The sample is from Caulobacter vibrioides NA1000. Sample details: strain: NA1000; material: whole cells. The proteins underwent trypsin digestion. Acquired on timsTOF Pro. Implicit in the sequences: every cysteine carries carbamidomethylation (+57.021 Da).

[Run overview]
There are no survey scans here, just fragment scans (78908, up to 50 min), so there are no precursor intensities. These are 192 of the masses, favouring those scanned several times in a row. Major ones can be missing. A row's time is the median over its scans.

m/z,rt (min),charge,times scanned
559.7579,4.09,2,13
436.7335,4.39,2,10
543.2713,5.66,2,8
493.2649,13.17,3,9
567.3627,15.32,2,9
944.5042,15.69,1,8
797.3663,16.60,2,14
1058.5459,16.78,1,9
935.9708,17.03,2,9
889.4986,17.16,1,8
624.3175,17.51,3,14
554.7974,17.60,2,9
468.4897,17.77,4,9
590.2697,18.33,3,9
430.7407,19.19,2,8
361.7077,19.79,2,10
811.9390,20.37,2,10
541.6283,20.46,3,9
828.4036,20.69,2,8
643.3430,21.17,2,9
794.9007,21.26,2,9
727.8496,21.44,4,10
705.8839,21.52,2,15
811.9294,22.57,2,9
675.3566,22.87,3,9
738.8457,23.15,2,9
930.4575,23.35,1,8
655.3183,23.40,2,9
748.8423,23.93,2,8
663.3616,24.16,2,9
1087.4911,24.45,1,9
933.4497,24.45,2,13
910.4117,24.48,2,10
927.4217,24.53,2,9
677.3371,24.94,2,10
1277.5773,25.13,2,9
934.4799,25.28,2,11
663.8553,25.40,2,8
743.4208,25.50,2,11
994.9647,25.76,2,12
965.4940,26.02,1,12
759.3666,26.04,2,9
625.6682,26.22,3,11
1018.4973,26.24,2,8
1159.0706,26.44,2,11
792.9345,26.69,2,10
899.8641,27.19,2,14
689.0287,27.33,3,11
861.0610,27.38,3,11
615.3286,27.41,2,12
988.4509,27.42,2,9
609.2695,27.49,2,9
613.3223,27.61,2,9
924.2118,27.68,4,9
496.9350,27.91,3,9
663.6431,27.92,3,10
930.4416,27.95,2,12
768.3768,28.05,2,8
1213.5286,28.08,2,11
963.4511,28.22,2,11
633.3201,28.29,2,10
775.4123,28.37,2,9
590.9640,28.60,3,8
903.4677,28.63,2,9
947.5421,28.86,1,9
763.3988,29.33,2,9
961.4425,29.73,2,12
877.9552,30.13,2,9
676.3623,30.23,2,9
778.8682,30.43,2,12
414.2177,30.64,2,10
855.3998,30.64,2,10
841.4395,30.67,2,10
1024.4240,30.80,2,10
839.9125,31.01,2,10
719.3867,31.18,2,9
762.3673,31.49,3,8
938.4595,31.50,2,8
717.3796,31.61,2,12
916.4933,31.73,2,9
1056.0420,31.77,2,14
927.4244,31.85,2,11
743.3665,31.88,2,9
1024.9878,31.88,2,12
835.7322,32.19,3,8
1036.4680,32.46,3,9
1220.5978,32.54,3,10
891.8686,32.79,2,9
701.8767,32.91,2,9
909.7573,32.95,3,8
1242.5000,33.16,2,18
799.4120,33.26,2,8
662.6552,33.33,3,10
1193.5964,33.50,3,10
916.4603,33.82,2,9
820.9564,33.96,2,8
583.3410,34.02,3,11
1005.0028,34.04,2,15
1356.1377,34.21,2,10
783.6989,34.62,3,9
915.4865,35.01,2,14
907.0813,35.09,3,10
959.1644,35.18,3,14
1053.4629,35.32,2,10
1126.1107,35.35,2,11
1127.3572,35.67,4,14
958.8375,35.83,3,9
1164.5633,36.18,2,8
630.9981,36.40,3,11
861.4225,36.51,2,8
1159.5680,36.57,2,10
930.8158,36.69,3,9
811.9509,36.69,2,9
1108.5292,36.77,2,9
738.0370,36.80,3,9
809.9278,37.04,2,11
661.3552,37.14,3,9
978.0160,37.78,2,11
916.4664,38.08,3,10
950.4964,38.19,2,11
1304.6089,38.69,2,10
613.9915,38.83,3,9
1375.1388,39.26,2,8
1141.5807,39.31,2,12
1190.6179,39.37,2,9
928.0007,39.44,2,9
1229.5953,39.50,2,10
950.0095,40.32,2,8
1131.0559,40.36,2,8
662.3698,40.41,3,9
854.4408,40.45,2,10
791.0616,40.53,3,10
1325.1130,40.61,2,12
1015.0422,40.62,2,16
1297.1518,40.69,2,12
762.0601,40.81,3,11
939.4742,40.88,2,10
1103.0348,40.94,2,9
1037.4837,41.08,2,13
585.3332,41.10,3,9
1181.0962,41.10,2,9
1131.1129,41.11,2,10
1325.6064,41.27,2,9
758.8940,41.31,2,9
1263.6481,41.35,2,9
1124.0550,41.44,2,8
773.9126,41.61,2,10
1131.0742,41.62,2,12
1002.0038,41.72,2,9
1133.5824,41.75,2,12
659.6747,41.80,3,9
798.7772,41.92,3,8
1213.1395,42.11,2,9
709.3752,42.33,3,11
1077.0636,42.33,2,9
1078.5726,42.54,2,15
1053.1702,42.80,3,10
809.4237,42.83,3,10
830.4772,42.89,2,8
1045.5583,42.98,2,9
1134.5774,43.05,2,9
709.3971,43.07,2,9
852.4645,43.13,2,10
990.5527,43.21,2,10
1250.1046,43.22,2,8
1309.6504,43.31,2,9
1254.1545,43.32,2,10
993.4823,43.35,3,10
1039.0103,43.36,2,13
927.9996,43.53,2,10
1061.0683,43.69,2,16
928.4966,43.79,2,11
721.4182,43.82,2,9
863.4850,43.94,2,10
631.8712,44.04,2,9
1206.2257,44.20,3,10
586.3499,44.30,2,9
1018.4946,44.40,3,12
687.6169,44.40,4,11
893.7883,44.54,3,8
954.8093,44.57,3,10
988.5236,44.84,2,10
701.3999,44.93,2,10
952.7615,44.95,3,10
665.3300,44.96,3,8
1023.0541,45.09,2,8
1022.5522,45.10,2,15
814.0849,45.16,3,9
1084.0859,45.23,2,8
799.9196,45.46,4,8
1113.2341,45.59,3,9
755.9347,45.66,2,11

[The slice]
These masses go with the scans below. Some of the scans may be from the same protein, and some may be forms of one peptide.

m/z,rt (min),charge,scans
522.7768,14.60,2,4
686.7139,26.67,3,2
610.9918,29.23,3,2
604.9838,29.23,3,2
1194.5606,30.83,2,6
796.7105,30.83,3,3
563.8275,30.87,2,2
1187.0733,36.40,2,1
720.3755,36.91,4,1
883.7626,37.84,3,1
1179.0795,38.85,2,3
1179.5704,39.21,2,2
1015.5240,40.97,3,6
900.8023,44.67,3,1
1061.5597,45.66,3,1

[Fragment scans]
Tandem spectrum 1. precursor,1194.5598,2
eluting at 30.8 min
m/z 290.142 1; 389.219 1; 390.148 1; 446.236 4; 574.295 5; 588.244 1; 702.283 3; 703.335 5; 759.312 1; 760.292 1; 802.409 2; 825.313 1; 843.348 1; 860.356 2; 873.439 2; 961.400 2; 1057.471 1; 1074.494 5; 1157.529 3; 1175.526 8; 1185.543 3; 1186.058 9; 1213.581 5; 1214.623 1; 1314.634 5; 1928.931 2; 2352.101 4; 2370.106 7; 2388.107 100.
Likeliest peptide: AMEQQNGTTLTPDQAVEQGVDR
Match probability: 0.99
From: Parvulin-like PPIase (CCNA_01971, A0A0H3C975)
Identified fragments: y2 (290.142), y3 (389.219), y4 (446.236), y5 (574.295), y6 (703.335), y7 (802.409), y8 (873.439), y11 (1213.581), y12 (1314.634), y18 (1928.931), b5 (588.244), b6 (702.283), b7 (759.312), b8 (860.356), b9 (961.400), b10 (1074.494), b11 (1175.526), b10-NH3 (1057.471), b11-H2O (1157.529), precursor-H2O++ (1185.543), precursor-NH3++ (1186.058), precursor (2388.107)

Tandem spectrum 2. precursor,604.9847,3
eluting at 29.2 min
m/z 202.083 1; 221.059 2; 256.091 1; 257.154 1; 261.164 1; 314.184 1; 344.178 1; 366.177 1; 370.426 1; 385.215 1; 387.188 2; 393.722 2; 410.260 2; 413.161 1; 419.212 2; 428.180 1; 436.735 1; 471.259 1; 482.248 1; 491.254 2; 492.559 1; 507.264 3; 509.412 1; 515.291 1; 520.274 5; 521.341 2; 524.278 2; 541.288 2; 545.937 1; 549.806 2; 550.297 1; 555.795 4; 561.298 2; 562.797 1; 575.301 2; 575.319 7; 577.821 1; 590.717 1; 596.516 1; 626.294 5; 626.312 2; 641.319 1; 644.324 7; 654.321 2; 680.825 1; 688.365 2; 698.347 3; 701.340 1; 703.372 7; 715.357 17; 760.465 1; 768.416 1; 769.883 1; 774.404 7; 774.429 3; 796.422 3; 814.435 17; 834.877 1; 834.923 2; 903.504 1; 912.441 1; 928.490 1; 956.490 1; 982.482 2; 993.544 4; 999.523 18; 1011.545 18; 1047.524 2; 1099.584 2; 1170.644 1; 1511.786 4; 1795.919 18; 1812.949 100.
Likeliest peptide: KGESLEAVAT[Dehydrated]AAQSNVQK
Match probability: 0.85
Lower-ranked matches: another sequence or form (confidence 0.15)
From: Parvulin-like PPIase (CCNA_01971, A0A0H3C975)
Identified fragments: y5 (575.319), y6 (703.372), y7 (774.404), y9 (928.490), y10 (999.523), y11++ (549.806), b5 (515.291), b6 (644.324), b7 (715.357), b8 (814.435), b11++ (520.274), b12++ (555.795), b16++ (769.883), y4-NH3 (471.259), y10-NH3 (982.482), y10-H2O++ (491.254), y11-NH3++ (541.288), y13-NH3++ (641.319), b6-H2O (626.312), b7-NH3 (698.347), b8-H2O (796.422), b14-H2O++ (654.321), precursor (1812.949), int. GESL (387.188)

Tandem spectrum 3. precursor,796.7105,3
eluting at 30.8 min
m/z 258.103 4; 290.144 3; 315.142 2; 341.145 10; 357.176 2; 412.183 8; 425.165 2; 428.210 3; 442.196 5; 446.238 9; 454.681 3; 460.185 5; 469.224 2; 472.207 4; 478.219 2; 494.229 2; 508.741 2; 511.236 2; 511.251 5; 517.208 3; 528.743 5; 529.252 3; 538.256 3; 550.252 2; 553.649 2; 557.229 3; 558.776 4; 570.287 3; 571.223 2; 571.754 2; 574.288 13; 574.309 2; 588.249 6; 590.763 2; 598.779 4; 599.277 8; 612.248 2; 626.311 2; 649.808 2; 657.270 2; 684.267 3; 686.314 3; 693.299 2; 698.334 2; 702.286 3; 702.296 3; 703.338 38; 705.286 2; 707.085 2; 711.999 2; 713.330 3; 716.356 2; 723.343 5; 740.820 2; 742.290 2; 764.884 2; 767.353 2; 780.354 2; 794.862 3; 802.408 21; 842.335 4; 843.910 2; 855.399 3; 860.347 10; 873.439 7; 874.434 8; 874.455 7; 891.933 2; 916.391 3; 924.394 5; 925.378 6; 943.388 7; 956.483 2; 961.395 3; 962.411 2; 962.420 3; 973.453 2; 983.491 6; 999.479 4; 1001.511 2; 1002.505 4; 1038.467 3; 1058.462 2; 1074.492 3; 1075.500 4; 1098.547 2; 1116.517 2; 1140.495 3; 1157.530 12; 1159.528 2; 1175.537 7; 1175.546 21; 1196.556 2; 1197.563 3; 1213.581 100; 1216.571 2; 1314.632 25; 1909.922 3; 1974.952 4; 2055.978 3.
Same neutral mass as scan 1, in a different charge state and at about the same time. Shared peaks include scan 1's y2, y4, y5, y6, y7, y8, y11 and y12.
Likeliest peptide: AMEQQNGTTLTPDQAVEQGVDR
Match probability: 0.99
From: Parvulin-like PPIase (CCNA_01971, A0A0H3C975)
Identified fragments: y2 (290.144), y4 (446.238), y5 (574.288), y6 (703.338), y7 (802.408), y8 (873.439), y9 (1001.511), y10 (1116.517), y10++ (558.776), y11 (1213.581), y12 (1314.632), y14++ (764.884), y16++ (843.910), b4 (460.185), b5 (588.249), b6 (702.286), b8 (860.347), b9 (961.395), b10 (1074.492), b11 (1175.537), y6-NH3 (686.314), y9-H2O (983.491), y10-NH3++ (550.252), y11-NH3 (1196.556), y11-NH3++ (598.779), y17-H2O++ (891.933), b5-NH3 (571.223), b6-H2O (684.267), b7-NH3 (742.290), b8-H2O (842.335), b9-H2O (943.388), b11-H2O (1157.530), int. PDQ (341.145), int. VEQ (357.176), int. PDQA (412.183), int. TPDQ (442.196), int. PDQAV (511.251), int. MEQQ (517.208), y8 isotope (874.434), b10 isotope (1075.500)

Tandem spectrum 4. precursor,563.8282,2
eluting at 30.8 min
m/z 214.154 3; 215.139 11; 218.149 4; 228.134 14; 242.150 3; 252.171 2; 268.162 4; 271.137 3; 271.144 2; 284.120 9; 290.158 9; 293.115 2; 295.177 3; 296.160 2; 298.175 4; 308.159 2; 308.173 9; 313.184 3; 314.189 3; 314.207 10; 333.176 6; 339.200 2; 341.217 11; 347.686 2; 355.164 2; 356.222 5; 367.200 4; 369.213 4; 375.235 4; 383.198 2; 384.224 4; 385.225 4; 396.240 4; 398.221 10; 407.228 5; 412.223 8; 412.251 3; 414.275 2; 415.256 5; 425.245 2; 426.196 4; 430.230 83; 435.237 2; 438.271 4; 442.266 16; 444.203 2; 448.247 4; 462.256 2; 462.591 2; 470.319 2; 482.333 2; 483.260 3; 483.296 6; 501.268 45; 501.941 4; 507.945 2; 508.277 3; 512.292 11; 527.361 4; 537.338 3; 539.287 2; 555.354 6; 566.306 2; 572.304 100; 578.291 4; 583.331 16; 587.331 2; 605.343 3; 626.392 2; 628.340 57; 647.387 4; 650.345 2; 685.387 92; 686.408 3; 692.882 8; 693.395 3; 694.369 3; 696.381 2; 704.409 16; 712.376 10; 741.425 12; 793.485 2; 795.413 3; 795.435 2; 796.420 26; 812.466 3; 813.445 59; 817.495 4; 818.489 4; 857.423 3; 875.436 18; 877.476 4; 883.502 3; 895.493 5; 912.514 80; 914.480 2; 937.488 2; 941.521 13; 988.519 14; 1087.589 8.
Likeliest peptide: TIVQIAAPDAK
Match probability: 0.99
From: Parvulin-like PPIase (CCNA_01971, A0A0H3C975)
Identified fragments: y2 (218.149), y3 (333.176), y4 (430.230), y5 (501.268), y6 (572.304), y7 (685.387), y8 (813.445), y8++ (407.228), y9 (912.514), b2 (215.139), b3 (314.207), b4 (442.266), b5 (555.354), b6 (626.392), y4-H2O (412.223), y5-H2O (483.260), y8-H2O (795.435), y8-NH3 (796.420), y8-H2O++ (398.221), y9-NH3 (895.493), y9-NH3++ (448.247), b4-NH3 (425.245), b5-H2O (537.338), int. QI-CO (214.154), int. VQ (228.134), int. QI (242.150), int. IVQ (341.217), int. AAPD (355.164), int. QIAA (384.224)
Apparently also in the isolation window: AVHPTVVLYEAHSIR (3+), giving b3 (308.173), y3 (375.235), y4 (512.292), y5 (583.331), b6 (605.343), b7 (704.409), y6 (712.376), b8 (817.495), y7 (875.436), y8 (988.519), y9 (1087.589)

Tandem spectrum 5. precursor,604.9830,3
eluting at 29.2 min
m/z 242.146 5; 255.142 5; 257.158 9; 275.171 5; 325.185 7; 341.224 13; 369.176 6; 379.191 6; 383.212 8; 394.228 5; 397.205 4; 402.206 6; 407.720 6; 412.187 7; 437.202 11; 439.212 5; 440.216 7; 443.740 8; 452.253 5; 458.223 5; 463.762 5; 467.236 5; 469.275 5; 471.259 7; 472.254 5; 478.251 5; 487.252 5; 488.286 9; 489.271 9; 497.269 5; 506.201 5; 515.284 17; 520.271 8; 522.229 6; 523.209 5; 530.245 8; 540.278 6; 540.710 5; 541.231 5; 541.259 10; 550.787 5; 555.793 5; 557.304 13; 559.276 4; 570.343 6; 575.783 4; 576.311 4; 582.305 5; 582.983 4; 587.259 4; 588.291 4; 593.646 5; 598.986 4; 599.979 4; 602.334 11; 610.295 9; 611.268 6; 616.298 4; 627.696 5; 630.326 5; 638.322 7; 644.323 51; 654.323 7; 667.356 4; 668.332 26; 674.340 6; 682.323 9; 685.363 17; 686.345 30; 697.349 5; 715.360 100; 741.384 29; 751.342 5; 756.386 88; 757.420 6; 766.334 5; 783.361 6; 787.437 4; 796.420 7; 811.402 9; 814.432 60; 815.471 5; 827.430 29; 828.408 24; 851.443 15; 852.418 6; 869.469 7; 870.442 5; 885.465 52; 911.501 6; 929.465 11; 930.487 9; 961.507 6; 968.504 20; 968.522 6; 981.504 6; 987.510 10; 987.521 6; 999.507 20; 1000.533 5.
Same precursor as scan 2 and at about the same time. A modification may sit on another residue here, which would move the fragments between the two sites. Recurring here: scan 2's b5, b6, b7, b8 and y10.
Likeliest peptide: KGESLEAVATAAQS[Dehydrated]NVQK
Match probability: 0.90
From: Parvulin-like PPIase (CCNA_01971, A0A0H3C975)
Identified fragments: y2 (275.171), y4 (488.286), y5 (557.304), y6 (685.363), y7 (756.386), y8 (827.430), y10 (999.507), b4 (402.206), b5 (515.284), b6 (644.323), b7 (715.360), b8 (814.432), b8++ (407.720), b9 (885.465), y4-NH3 (471.259), y5-NH3 (540.278), y6-H2O (667.356), y6-NH3 (668.332), y10-H2O (981.504), y12-H2O++ (576.311), y15-NH3++ (741.384), b5-H2O (497.269), b7-H2O (697.349), b8-H2O (796.420), b10-H2O (968.504), b11-H2O++ (520.271), b12-H2O++ (555.793), b14-H2O++ (654.323), precursor-H2O+++ (598.986)

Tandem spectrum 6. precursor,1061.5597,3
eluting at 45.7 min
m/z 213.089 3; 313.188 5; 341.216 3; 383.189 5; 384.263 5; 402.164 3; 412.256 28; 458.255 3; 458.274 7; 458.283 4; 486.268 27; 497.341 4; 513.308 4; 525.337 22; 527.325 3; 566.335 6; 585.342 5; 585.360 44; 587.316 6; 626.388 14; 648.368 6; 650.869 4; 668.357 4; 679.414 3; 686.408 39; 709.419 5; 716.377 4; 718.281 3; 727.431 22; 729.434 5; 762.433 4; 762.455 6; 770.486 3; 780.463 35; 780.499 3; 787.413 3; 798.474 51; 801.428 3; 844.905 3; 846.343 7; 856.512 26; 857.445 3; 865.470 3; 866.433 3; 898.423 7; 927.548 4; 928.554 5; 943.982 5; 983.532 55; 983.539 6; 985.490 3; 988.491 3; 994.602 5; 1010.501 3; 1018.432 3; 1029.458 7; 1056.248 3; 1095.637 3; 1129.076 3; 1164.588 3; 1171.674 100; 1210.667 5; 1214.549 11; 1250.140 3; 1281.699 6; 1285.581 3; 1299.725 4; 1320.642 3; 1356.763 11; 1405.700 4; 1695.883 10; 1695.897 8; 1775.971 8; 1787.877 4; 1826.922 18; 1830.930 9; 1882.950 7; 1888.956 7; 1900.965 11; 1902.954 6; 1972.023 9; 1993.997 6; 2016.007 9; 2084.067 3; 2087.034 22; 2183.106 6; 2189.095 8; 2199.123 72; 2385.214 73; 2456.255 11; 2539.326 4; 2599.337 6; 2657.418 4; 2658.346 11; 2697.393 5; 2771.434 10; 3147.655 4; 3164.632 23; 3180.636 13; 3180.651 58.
Likeliest peptide: AGALVITTAPVTAQGTDQMGQPFAGLTPDIIK
Match probability: 0.99
From: Parvulin-like PPIase (CCNA_01971, A0A0H3C975)
Identified fragments: y5 (585.360), y6 (686.408), y8 (856.512), y9 (927.548), y11 (1171.674), y12 (1299.725), y13 (1356.763), y18 (1888.956), y21 (2189.095), y23 (2385.214), y24 (2456.255), y26 (2658.346), y27 (2771.434), b4 (313.188), b5 (412.256), b6 (525.337), b7 (626.388), b8 (727.431), b9 (798.474), b11 (994.602), b12 (1095.637), b18 (1695.897), b19 (1826.922), b8-H2O (709.419), b9-H2O (780.463), b21-H2O (1993.997), a5 (384.263), int. PD (213.089), int. GALV (341.216), int. QGTD (402.164), int. PFAGL (486.268), int. PFAGLT (587.316), y9 isotope (928.554)

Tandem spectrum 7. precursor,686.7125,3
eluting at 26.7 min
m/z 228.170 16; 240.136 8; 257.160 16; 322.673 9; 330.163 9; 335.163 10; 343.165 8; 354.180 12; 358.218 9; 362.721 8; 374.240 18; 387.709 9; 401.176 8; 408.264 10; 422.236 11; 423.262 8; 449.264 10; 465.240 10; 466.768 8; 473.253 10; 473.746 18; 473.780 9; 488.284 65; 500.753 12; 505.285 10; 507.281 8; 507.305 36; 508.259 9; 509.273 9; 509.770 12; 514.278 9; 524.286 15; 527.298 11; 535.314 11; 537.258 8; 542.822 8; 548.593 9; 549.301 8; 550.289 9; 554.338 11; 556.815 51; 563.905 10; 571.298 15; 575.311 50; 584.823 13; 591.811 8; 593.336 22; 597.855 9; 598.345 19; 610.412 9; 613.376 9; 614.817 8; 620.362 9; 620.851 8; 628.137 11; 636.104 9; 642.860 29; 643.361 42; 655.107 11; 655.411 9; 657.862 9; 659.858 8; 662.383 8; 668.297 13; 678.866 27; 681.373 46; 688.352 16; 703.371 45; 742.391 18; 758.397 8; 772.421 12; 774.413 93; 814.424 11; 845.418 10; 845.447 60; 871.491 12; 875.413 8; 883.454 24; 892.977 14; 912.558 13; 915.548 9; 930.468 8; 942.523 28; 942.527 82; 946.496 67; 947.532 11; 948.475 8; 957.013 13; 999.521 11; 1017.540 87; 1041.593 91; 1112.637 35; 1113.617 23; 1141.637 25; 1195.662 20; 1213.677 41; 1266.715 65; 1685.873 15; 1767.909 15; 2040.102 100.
Relative to scan 2, the neutral mass is about 245.18 Da heavier. The peaks in common include that scan's y5, y6 and y7. Moved by the same mass, divided by the ion's charge: that scan's b11++ to 642.860 (b13++ here).
Likeliest peptide: VKKGESLEAVATAAQSNVQK
Match probability: 0.99
From: Parvulin-like PPIase (CCNA_01971, A0A0H3C975)
Identified fragments: y3 (374.240), y4 (488.284), y5 (575.311), y6 (703.371), y7 (774.413), y7++ (387.709), y8 (845.447), y9 (946.496), y9++ (473.746), y10 (1017.540), y10++ (509.273), b2 (228.170), b8 (871.491), b9 (942.527), b10 (1041.593), b11 (1112.637), b11++ (556.815), b12 (1213.677), b13++ (642.860), y2-H2O (257.160), y9-NH3++ (465.240), y10-H2O (999.521), y10-NH3++ (500.753), y11-NH3++ (550.289), y16-H2O++ (814.424), b7-H2O++ (362.721), b12-H2O (1195.662), b12-H2O++ (598.345), b13-H2O (1266.715), int. ESL (330.163), int. AQSN (401.176), b13++ isotope (643.361)

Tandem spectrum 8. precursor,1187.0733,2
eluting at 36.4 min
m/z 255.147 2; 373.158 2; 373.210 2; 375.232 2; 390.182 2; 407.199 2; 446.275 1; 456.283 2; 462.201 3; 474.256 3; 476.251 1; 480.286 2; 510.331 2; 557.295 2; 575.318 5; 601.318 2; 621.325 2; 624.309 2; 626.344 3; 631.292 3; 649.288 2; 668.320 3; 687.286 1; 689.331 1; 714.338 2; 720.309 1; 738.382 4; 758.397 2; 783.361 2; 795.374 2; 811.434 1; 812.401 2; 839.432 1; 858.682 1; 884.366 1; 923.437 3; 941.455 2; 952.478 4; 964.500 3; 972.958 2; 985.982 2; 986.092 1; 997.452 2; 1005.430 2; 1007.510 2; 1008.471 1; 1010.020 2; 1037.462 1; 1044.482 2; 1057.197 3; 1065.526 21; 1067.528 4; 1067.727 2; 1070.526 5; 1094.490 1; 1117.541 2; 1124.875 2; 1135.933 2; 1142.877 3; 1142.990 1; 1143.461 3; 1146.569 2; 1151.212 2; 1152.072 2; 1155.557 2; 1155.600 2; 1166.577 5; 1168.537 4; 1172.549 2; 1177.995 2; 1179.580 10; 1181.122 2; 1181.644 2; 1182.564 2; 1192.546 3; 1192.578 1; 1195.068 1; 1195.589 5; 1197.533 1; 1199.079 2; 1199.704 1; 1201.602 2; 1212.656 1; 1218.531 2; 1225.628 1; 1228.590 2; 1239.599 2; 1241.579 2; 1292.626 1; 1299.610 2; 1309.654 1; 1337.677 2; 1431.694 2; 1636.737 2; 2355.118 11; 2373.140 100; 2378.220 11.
Likeliest peptide: AYATLM[Oxidation]QQNGLTPETYEASLR
Match probability: 0.90
From: Parvulin-like PPIase (CCNA_01971, A0A0H3C975)
Identified fragments: y3 (375.232), y4 (446.275), y5 (575.318), y6 (738.382), y7 (839.432), y9 (1065.526), y10 (1166.577), b4 (407.199), b7 (795.374), b8 (923.437), b10 (1094.490), precursor (2373.140)

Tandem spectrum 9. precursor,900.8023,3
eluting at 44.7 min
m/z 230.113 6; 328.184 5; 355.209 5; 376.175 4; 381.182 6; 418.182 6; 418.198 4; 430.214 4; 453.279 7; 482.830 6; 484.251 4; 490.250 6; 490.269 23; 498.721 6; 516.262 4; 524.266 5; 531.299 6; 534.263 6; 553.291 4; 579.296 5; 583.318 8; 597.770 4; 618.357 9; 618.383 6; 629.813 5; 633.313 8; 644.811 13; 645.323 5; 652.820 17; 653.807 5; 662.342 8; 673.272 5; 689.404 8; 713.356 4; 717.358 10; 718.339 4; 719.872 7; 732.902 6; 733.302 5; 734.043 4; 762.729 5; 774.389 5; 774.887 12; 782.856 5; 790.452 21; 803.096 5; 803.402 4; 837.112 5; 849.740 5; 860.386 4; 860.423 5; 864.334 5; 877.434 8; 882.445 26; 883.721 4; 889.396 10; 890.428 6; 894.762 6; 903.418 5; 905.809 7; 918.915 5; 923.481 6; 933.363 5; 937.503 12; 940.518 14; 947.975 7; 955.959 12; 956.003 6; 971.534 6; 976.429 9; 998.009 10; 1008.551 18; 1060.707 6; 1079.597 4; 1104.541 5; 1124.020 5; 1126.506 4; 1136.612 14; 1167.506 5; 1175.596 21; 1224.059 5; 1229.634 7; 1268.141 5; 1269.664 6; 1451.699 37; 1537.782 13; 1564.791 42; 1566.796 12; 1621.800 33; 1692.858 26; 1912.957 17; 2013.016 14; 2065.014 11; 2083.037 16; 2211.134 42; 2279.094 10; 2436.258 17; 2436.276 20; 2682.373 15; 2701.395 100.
Likeliest peptide: QNAQQHVALGQEFLGAAFTAKPGAVF
Match probability: 0.99
From: Parvulin-like PPIase (CCNA_01971, A0A0H3C975)
Identified fragments: y5 (490.269), y6 (618.357), y7 (689.404), y8 (790.452), y9 (937.503), y10 (1008.551), y11 (1079.597), y12 (1136.612), y24++ (1229.634), b8 (877.434), b10++ (524.266), b11 (1175.596), b12++ (652.820), b13 (1451.699), b14 (1564.791), b15 (1621.800), b16 (1692.858), b17++ (882.445), b20 (2083.037), b21 (2211.134), b24 (2436.258), b25++ (1268.141), y11-H2O++ (531.299), b8-NH3 (860.386), b8-H2O++ (430.214), b11-H2O++ (579.296), b13-H2O++ (717.358), b14-NH3++ (774.389), b19-NH3++ (998.009), b20-H2O (2065.014)

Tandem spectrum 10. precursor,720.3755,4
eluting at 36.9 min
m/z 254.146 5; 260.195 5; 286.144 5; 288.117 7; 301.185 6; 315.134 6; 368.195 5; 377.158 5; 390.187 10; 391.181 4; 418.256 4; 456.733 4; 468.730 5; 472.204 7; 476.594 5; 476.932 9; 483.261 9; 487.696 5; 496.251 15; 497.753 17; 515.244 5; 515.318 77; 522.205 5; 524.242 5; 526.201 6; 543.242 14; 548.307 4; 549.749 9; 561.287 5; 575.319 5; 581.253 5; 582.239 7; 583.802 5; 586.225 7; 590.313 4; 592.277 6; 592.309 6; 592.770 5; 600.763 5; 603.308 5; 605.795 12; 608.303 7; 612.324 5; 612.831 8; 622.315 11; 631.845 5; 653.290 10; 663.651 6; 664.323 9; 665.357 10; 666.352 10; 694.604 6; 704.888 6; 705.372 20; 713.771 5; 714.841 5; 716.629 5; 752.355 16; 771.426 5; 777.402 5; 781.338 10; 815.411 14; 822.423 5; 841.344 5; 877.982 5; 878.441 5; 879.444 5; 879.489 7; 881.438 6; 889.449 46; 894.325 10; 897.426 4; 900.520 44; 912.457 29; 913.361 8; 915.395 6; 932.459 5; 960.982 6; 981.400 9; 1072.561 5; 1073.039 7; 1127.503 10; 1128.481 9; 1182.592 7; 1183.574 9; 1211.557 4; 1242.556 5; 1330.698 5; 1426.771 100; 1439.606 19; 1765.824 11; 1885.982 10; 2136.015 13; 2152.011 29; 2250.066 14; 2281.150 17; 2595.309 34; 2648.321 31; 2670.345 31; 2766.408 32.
Likeliest peptide: LVADTVHEQMSQLPPTTRPFDPITGK
Match probability: 0.90
From: Parvulin-like PPIase (CCNA_01971, A0A0H3C975)
Identified fragments: y5 (515.318), y7 (777.402), y12++ (665.357), y13 (1426.771), y16++ (877.982), y17 (1885.982), y23 (2595.309), y24+++ (889.449), b11 (1211.557), b21++ (1182.592), y6-H2O (612.324), y13-H2O++ (704.888), y13-NH3++ (705.372), y24-H2O (2648.321), b15-NH3++ (815.411), a11 (1183.574), int. ADT (288.117)

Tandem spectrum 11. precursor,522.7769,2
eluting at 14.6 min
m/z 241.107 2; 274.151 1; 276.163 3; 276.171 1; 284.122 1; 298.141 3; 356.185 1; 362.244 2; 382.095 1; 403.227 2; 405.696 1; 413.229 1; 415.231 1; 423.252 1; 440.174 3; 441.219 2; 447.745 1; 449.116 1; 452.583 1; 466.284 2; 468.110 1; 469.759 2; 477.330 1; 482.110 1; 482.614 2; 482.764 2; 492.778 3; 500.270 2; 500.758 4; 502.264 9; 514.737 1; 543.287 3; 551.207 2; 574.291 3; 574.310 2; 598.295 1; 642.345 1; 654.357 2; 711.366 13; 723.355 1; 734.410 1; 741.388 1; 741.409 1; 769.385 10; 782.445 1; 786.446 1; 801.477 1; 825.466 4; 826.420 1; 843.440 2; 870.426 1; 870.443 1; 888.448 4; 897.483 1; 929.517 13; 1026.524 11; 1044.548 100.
Likeliest peptide: DSLARPETR
Match probability: 0.95
From: Parvulin-like PPIase (CCNA_01971, A0A0H3C975)
Identified fragments: y2 (276.163), y4 (502.264), y8 (929.517), b5 (543.287), b7 (769.385), b8 (870.426), y7-NH3 (825.466), y7-NH3++ (413.229), b3-H2O (298.141), a7 (741.388), precursor (1044.548)

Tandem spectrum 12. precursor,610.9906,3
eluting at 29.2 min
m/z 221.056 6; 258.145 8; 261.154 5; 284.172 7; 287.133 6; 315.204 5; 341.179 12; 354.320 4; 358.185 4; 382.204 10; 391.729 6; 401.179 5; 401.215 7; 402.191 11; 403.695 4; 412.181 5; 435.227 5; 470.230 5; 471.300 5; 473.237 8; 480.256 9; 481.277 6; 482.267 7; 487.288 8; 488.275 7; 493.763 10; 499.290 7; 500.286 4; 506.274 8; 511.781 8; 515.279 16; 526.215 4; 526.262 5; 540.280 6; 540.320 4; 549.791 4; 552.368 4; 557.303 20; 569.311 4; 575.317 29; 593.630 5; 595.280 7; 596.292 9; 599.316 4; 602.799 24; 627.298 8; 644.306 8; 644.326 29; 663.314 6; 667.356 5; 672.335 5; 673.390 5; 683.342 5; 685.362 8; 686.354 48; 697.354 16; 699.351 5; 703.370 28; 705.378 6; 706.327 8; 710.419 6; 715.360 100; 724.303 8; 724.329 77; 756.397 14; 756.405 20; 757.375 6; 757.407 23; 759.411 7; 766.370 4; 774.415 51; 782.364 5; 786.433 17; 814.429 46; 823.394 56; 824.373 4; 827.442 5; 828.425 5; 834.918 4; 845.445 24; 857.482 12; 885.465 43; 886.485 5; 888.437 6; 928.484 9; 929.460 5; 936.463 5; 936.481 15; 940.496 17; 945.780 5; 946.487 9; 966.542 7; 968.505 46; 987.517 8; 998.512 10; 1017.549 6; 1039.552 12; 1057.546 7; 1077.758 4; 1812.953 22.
Compared with scan 2, this peptide measures about 18.02 Da heavier. Recurring here: that scan's b5, b6, b7, b8, y5, y6 and y7. Moved by the same mass: scan 2's y9 to 946.487, y10 to 1017.549.
Likeliest peptide: KGESLEAVATAAQSNVQK
Match probability: 0.99
From: Parvulin-like PPIase (CCNA_01971, A0A0H3C975)
Identified fragments: y4 (488.275), y5 (575.317), y6 (703.370), y7 (774.415), y8 (845.445), y9 (946.487), y10 (1017.549), b4 (402.191), b5 (515.279), b5++ (258.145), b6 (644.326), b7 (715.360), b7++ (358.185), b8 (814.429), b9 (885.465), b10++ (493.763), b11 (1057.546), b14++ (672.335), y5-H2O (557.303), y6-H2O (685.362), y6-NH3 (686.354), y7-H2O (756.397), y7-NH3 (757.375), y8-H2O (827.442), y8-NH3 (828.425), y9-H2O (928.484), y9-NH3 (929.460), y11-H2O++ (549.791), b6-NH3 (627.298), b7-H2O (697.354), b10-H2O (968.505), b11-H2O (1039.552), a5 (487.288), a8 (786.433), int. AQSN (401.179)
Apparently also in the isolation window: GAGTLVEDYAAR (2+), giving b4 (287.133), y4 (480.256), y5 (595.280), y6 (724.329), y7 (823.394), y8 (936.481)

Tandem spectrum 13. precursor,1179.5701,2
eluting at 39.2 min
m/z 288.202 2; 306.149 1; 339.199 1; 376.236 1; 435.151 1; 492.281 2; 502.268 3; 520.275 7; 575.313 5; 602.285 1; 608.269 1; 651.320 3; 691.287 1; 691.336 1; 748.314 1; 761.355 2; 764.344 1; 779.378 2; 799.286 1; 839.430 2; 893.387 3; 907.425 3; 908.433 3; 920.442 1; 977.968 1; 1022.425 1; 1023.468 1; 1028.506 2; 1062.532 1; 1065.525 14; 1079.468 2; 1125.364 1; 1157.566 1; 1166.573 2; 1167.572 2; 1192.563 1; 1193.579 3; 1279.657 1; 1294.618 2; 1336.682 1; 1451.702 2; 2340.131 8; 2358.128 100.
Compared with scan 8, the neutral mass is about 15.01 Da lighter. Recurring here: scan 8's y5, y7, y9 and y10. Moved by the same mass: scan 8's b10 to 1079.468.
Likeliest peptide: AYATLMQQN[Deamidated]GLTPETYEASLR
Match probability: 0.98
From: Parvulin-like PPIase (CCNA_01971, A0A0H3C975)
Identified fragments: y2 (288.202), y5 (575.313), y7 (839.430), y9 (1065.525), y10 (1166.573), y11 (1279.657), y12 (1336.682), y13 (1451.702), y19++ (1062.532), b3 (306.149), b5 (520.275), b6 (651.320), b7 (779.378), b8 (907.425), b10 (1079.468), b11 (1192.563), b5-H2O (502.268), b7-H2O (761.355), a5 (492.281), precursor (2358.128), b8 isotope (908.433), y10 isotope (1167.572)

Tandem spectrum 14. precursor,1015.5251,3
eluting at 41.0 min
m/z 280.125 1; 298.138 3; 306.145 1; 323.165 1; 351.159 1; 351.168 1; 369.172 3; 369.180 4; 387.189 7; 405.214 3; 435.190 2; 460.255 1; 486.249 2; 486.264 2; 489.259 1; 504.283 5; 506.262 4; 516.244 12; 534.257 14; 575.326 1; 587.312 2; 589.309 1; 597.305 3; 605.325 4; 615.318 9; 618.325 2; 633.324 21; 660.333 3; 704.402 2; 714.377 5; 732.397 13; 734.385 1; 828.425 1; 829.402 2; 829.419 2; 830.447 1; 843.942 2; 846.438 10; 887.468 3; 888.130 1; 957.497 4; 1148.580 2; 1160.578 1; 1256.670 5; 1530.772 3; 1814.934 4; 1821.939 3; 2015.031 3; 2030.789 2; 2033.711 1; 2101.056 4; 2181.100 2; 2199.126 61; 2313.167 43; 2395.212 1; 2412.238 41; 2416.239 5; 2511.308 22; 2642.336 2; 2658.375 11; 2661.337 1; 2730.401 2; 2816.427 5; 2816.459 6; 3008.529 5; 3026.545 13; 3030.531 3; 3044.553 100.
Likeliest peptide: EVSAFVVNPSTVQRPNPPTDAQLTAFMK
Match probability: 0.90
From: Parvulin-like PPIase (CCNA_01971, A0A0H3C975)
Identified fragments: y5 (597.305), y12++ (660.333), y14 (1530.772), y15++ (843.942), y16 (1814.934), y17++ (957.497), y18 (2015.031), y20 (2199.126), y21 (2313.167), y22 (2412.238), y23 (2511.308), y24 (2658.375), y26 (2816.427), b4 (387.189), b5 (534.257), b6 (633.324), b7 (732.397), b8 (846.438), y20-H2O (2181.100), y21-NH3++ (1148.580), y22-NH3 (2395.212), b3-H2O (298.138), b4-H2O (369.180), b5-H2O (516.244), b6-H2O (615.318), b7-H2O (714.377), b8-H2O (828.425), b8-NH3 (829.402), a5 (506.262), a7 (704.402), precursor (3044.553), int. SAF (306.145), int. VSAF (405.214), int. FVVN (460.255)

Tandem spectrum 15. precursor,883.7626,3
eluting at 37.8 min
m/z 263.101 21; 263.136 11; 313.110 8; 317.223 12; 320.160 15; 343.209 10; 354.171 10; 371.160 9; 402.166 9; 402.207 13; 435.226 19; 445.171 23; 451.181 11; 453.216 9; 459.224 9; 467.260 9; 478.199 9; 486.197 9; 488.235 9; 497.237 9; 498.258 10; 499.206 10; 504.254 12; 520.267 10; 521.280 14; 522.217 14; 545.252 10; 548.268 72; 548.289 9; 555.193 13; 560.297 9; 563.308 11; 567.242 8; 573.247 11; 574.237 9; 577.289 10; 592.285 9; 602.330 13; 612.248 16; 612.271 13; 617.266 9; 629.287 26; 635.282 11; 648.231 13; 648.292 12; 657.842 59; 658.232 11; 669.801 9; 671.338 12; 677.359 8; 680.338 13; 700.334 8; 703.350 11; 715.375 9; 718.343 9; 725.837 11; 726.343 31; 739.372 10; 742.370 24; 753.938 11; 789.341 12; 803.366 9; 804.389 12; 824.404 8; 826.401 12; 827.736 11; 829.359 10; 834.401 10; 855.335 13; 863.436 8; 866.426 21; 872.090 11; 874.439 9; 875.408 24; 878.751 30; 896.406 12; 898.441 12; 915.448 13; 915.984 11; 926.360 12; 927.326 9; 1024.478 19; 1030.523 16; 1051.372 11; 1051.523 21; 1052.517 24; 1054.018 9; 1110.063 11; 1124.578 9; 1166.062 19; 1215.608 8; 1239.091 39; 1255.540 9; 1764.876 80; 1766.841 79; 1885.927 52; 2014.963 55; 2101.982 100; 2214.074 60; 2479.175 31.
Likeliest peptide: no peptide assigned

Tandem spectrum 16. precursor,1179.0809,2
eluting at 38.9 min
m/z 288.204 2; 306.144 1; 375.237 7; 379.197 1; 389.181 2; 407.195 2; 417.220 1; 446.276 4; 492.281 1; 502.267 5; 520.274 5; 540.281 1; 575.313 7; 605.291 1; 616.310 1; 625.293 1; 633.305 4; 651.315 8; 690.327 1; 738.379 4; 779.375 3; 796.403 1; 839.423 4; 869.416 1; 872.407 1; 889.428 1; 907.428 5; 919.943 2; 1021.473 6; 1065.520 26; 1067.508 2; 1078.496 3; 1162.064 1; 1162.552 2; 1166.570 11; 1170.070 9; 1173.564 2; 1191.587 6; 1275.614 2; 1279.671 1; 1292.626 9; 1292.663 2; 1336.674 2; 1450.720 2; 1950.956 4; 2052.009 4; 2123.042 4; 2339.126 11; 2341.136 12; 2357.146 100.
Relative to scan 13, the neutral mass is about 0.98 Da lighter. Recurring here: scan 13's b8, y2, y5, y7, y9, y10, y11 and y12. Shifted by that mass: scan 13's b10 to 1078.496, b11 to 1191.587, y13 to 1450.720.
Likeliest peptide: AYATLMQQNGLTPETYEASLR
Match probability: 0.99
From: Parvulin-like PPIase (CCNA_01971, A0A0H3C975)
Identified fragments: y2 (288.204), y3 (375.237), y4 (446.276), y5 (575.313), y6 (738.379), y7 (839.423), y9 (1065.520), y10 (1166.570), y11 (1279.671), y12 (1336.674), y13 (1450.720), y17 (1950.956), y18 (2052.009), y19 (2123.042), b3 (306.144), b4 (407.195), b5 (520.274), b6 (651.315), b7 (779.375), b8 (907.428), b9 (1021.473), b10 (1078.496), b11 (1191.587), b12 (1292.626), b4-H2O (389.181), b5-H2O (502.267), b6-H2O (633.305), b8-H2O (889.428), b11-H2O (1173.564), b12-NH3 (1275.614), a4 (379.197), a5 (492.281), precursor-H2O++ (1170.070), precursor (2357.146)

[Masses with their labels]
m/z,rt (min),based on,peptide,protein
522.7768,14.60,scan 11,DSLARPETR,Parvulin-like PPIase (A0A0H3C975)
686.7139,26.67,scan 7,VKKGESLEAVATAAQSNVQK,Parvulin-like PPIase (A0A0H3C975)
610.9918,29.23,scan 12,KGESLEAVATAAQSNVQK,Parvulin-like PPIase (A0A0H3C975)
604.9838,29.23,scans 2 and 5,KGESLEAVATAAQS[Dehydrated]NVQK,Parvulin-like PPIase (A0A0H3C975)
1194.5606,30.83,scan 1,AMEQQNGTTLTPDQAVEQGVDR,Parvulin-like PPIase (A0A0H3C975)
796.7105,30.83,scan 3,AMEQQNGTTLTPDQAVEQGVDR,Parvulin-like PPIase (A0A0H3C975)
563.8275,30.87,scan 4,TIVQIAAPDAK,Parvulin-like PPIase (A0A0H3C975)
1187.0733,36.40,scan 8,AYATLM[Oxidation]QQNGLTPETYEASLR,Parvulin-like PPIase (A0A0H3C975)
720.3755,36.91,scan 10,LVADTVHEQMSQLPPTTRPFDPITGK,Parvulin-like PPIase (A0A0H3C975)
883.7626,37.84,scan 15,not assigned,-
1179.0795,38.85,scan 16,AYATLMQQNGLTPETYEASLR,Parvulin-like PPIase (A0A0H3C975)
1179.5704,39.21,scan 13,AYATLMQQN[Deamidated]GLTPETYEASLR,Parvulin-like PPIase (A0A0H3C975)
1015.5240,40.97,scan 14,EVSAFVVNPSTVQRPNPPTDAQLTAFMK,Parvulin-like PPIase (A0A0H3C975)
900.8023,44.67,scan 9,QNAQQHVALGQEFLGAAFTAKPGAVF,Parvulin-like PPIase (A0A0H3C975)
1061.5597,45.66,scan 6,AGALVITTAPVTAQGTDQMGQPFAGLTPDIIK,Parvulin-like PPIase (A0A0H3C975)

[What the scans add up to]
- Scans 1, 2, 3, 4, 5, 6, 7, 8, 9, 10, 11, 12, 13, 14 and 16: 10 peptides of Parvulin-like PPIase (CCNA_01971, A0A0H3C975). These scans cover residues 65-86, 113-138, 143-163, 198-225, 269-288, 412-443, 511-530 and 538-563 of its 654 residues.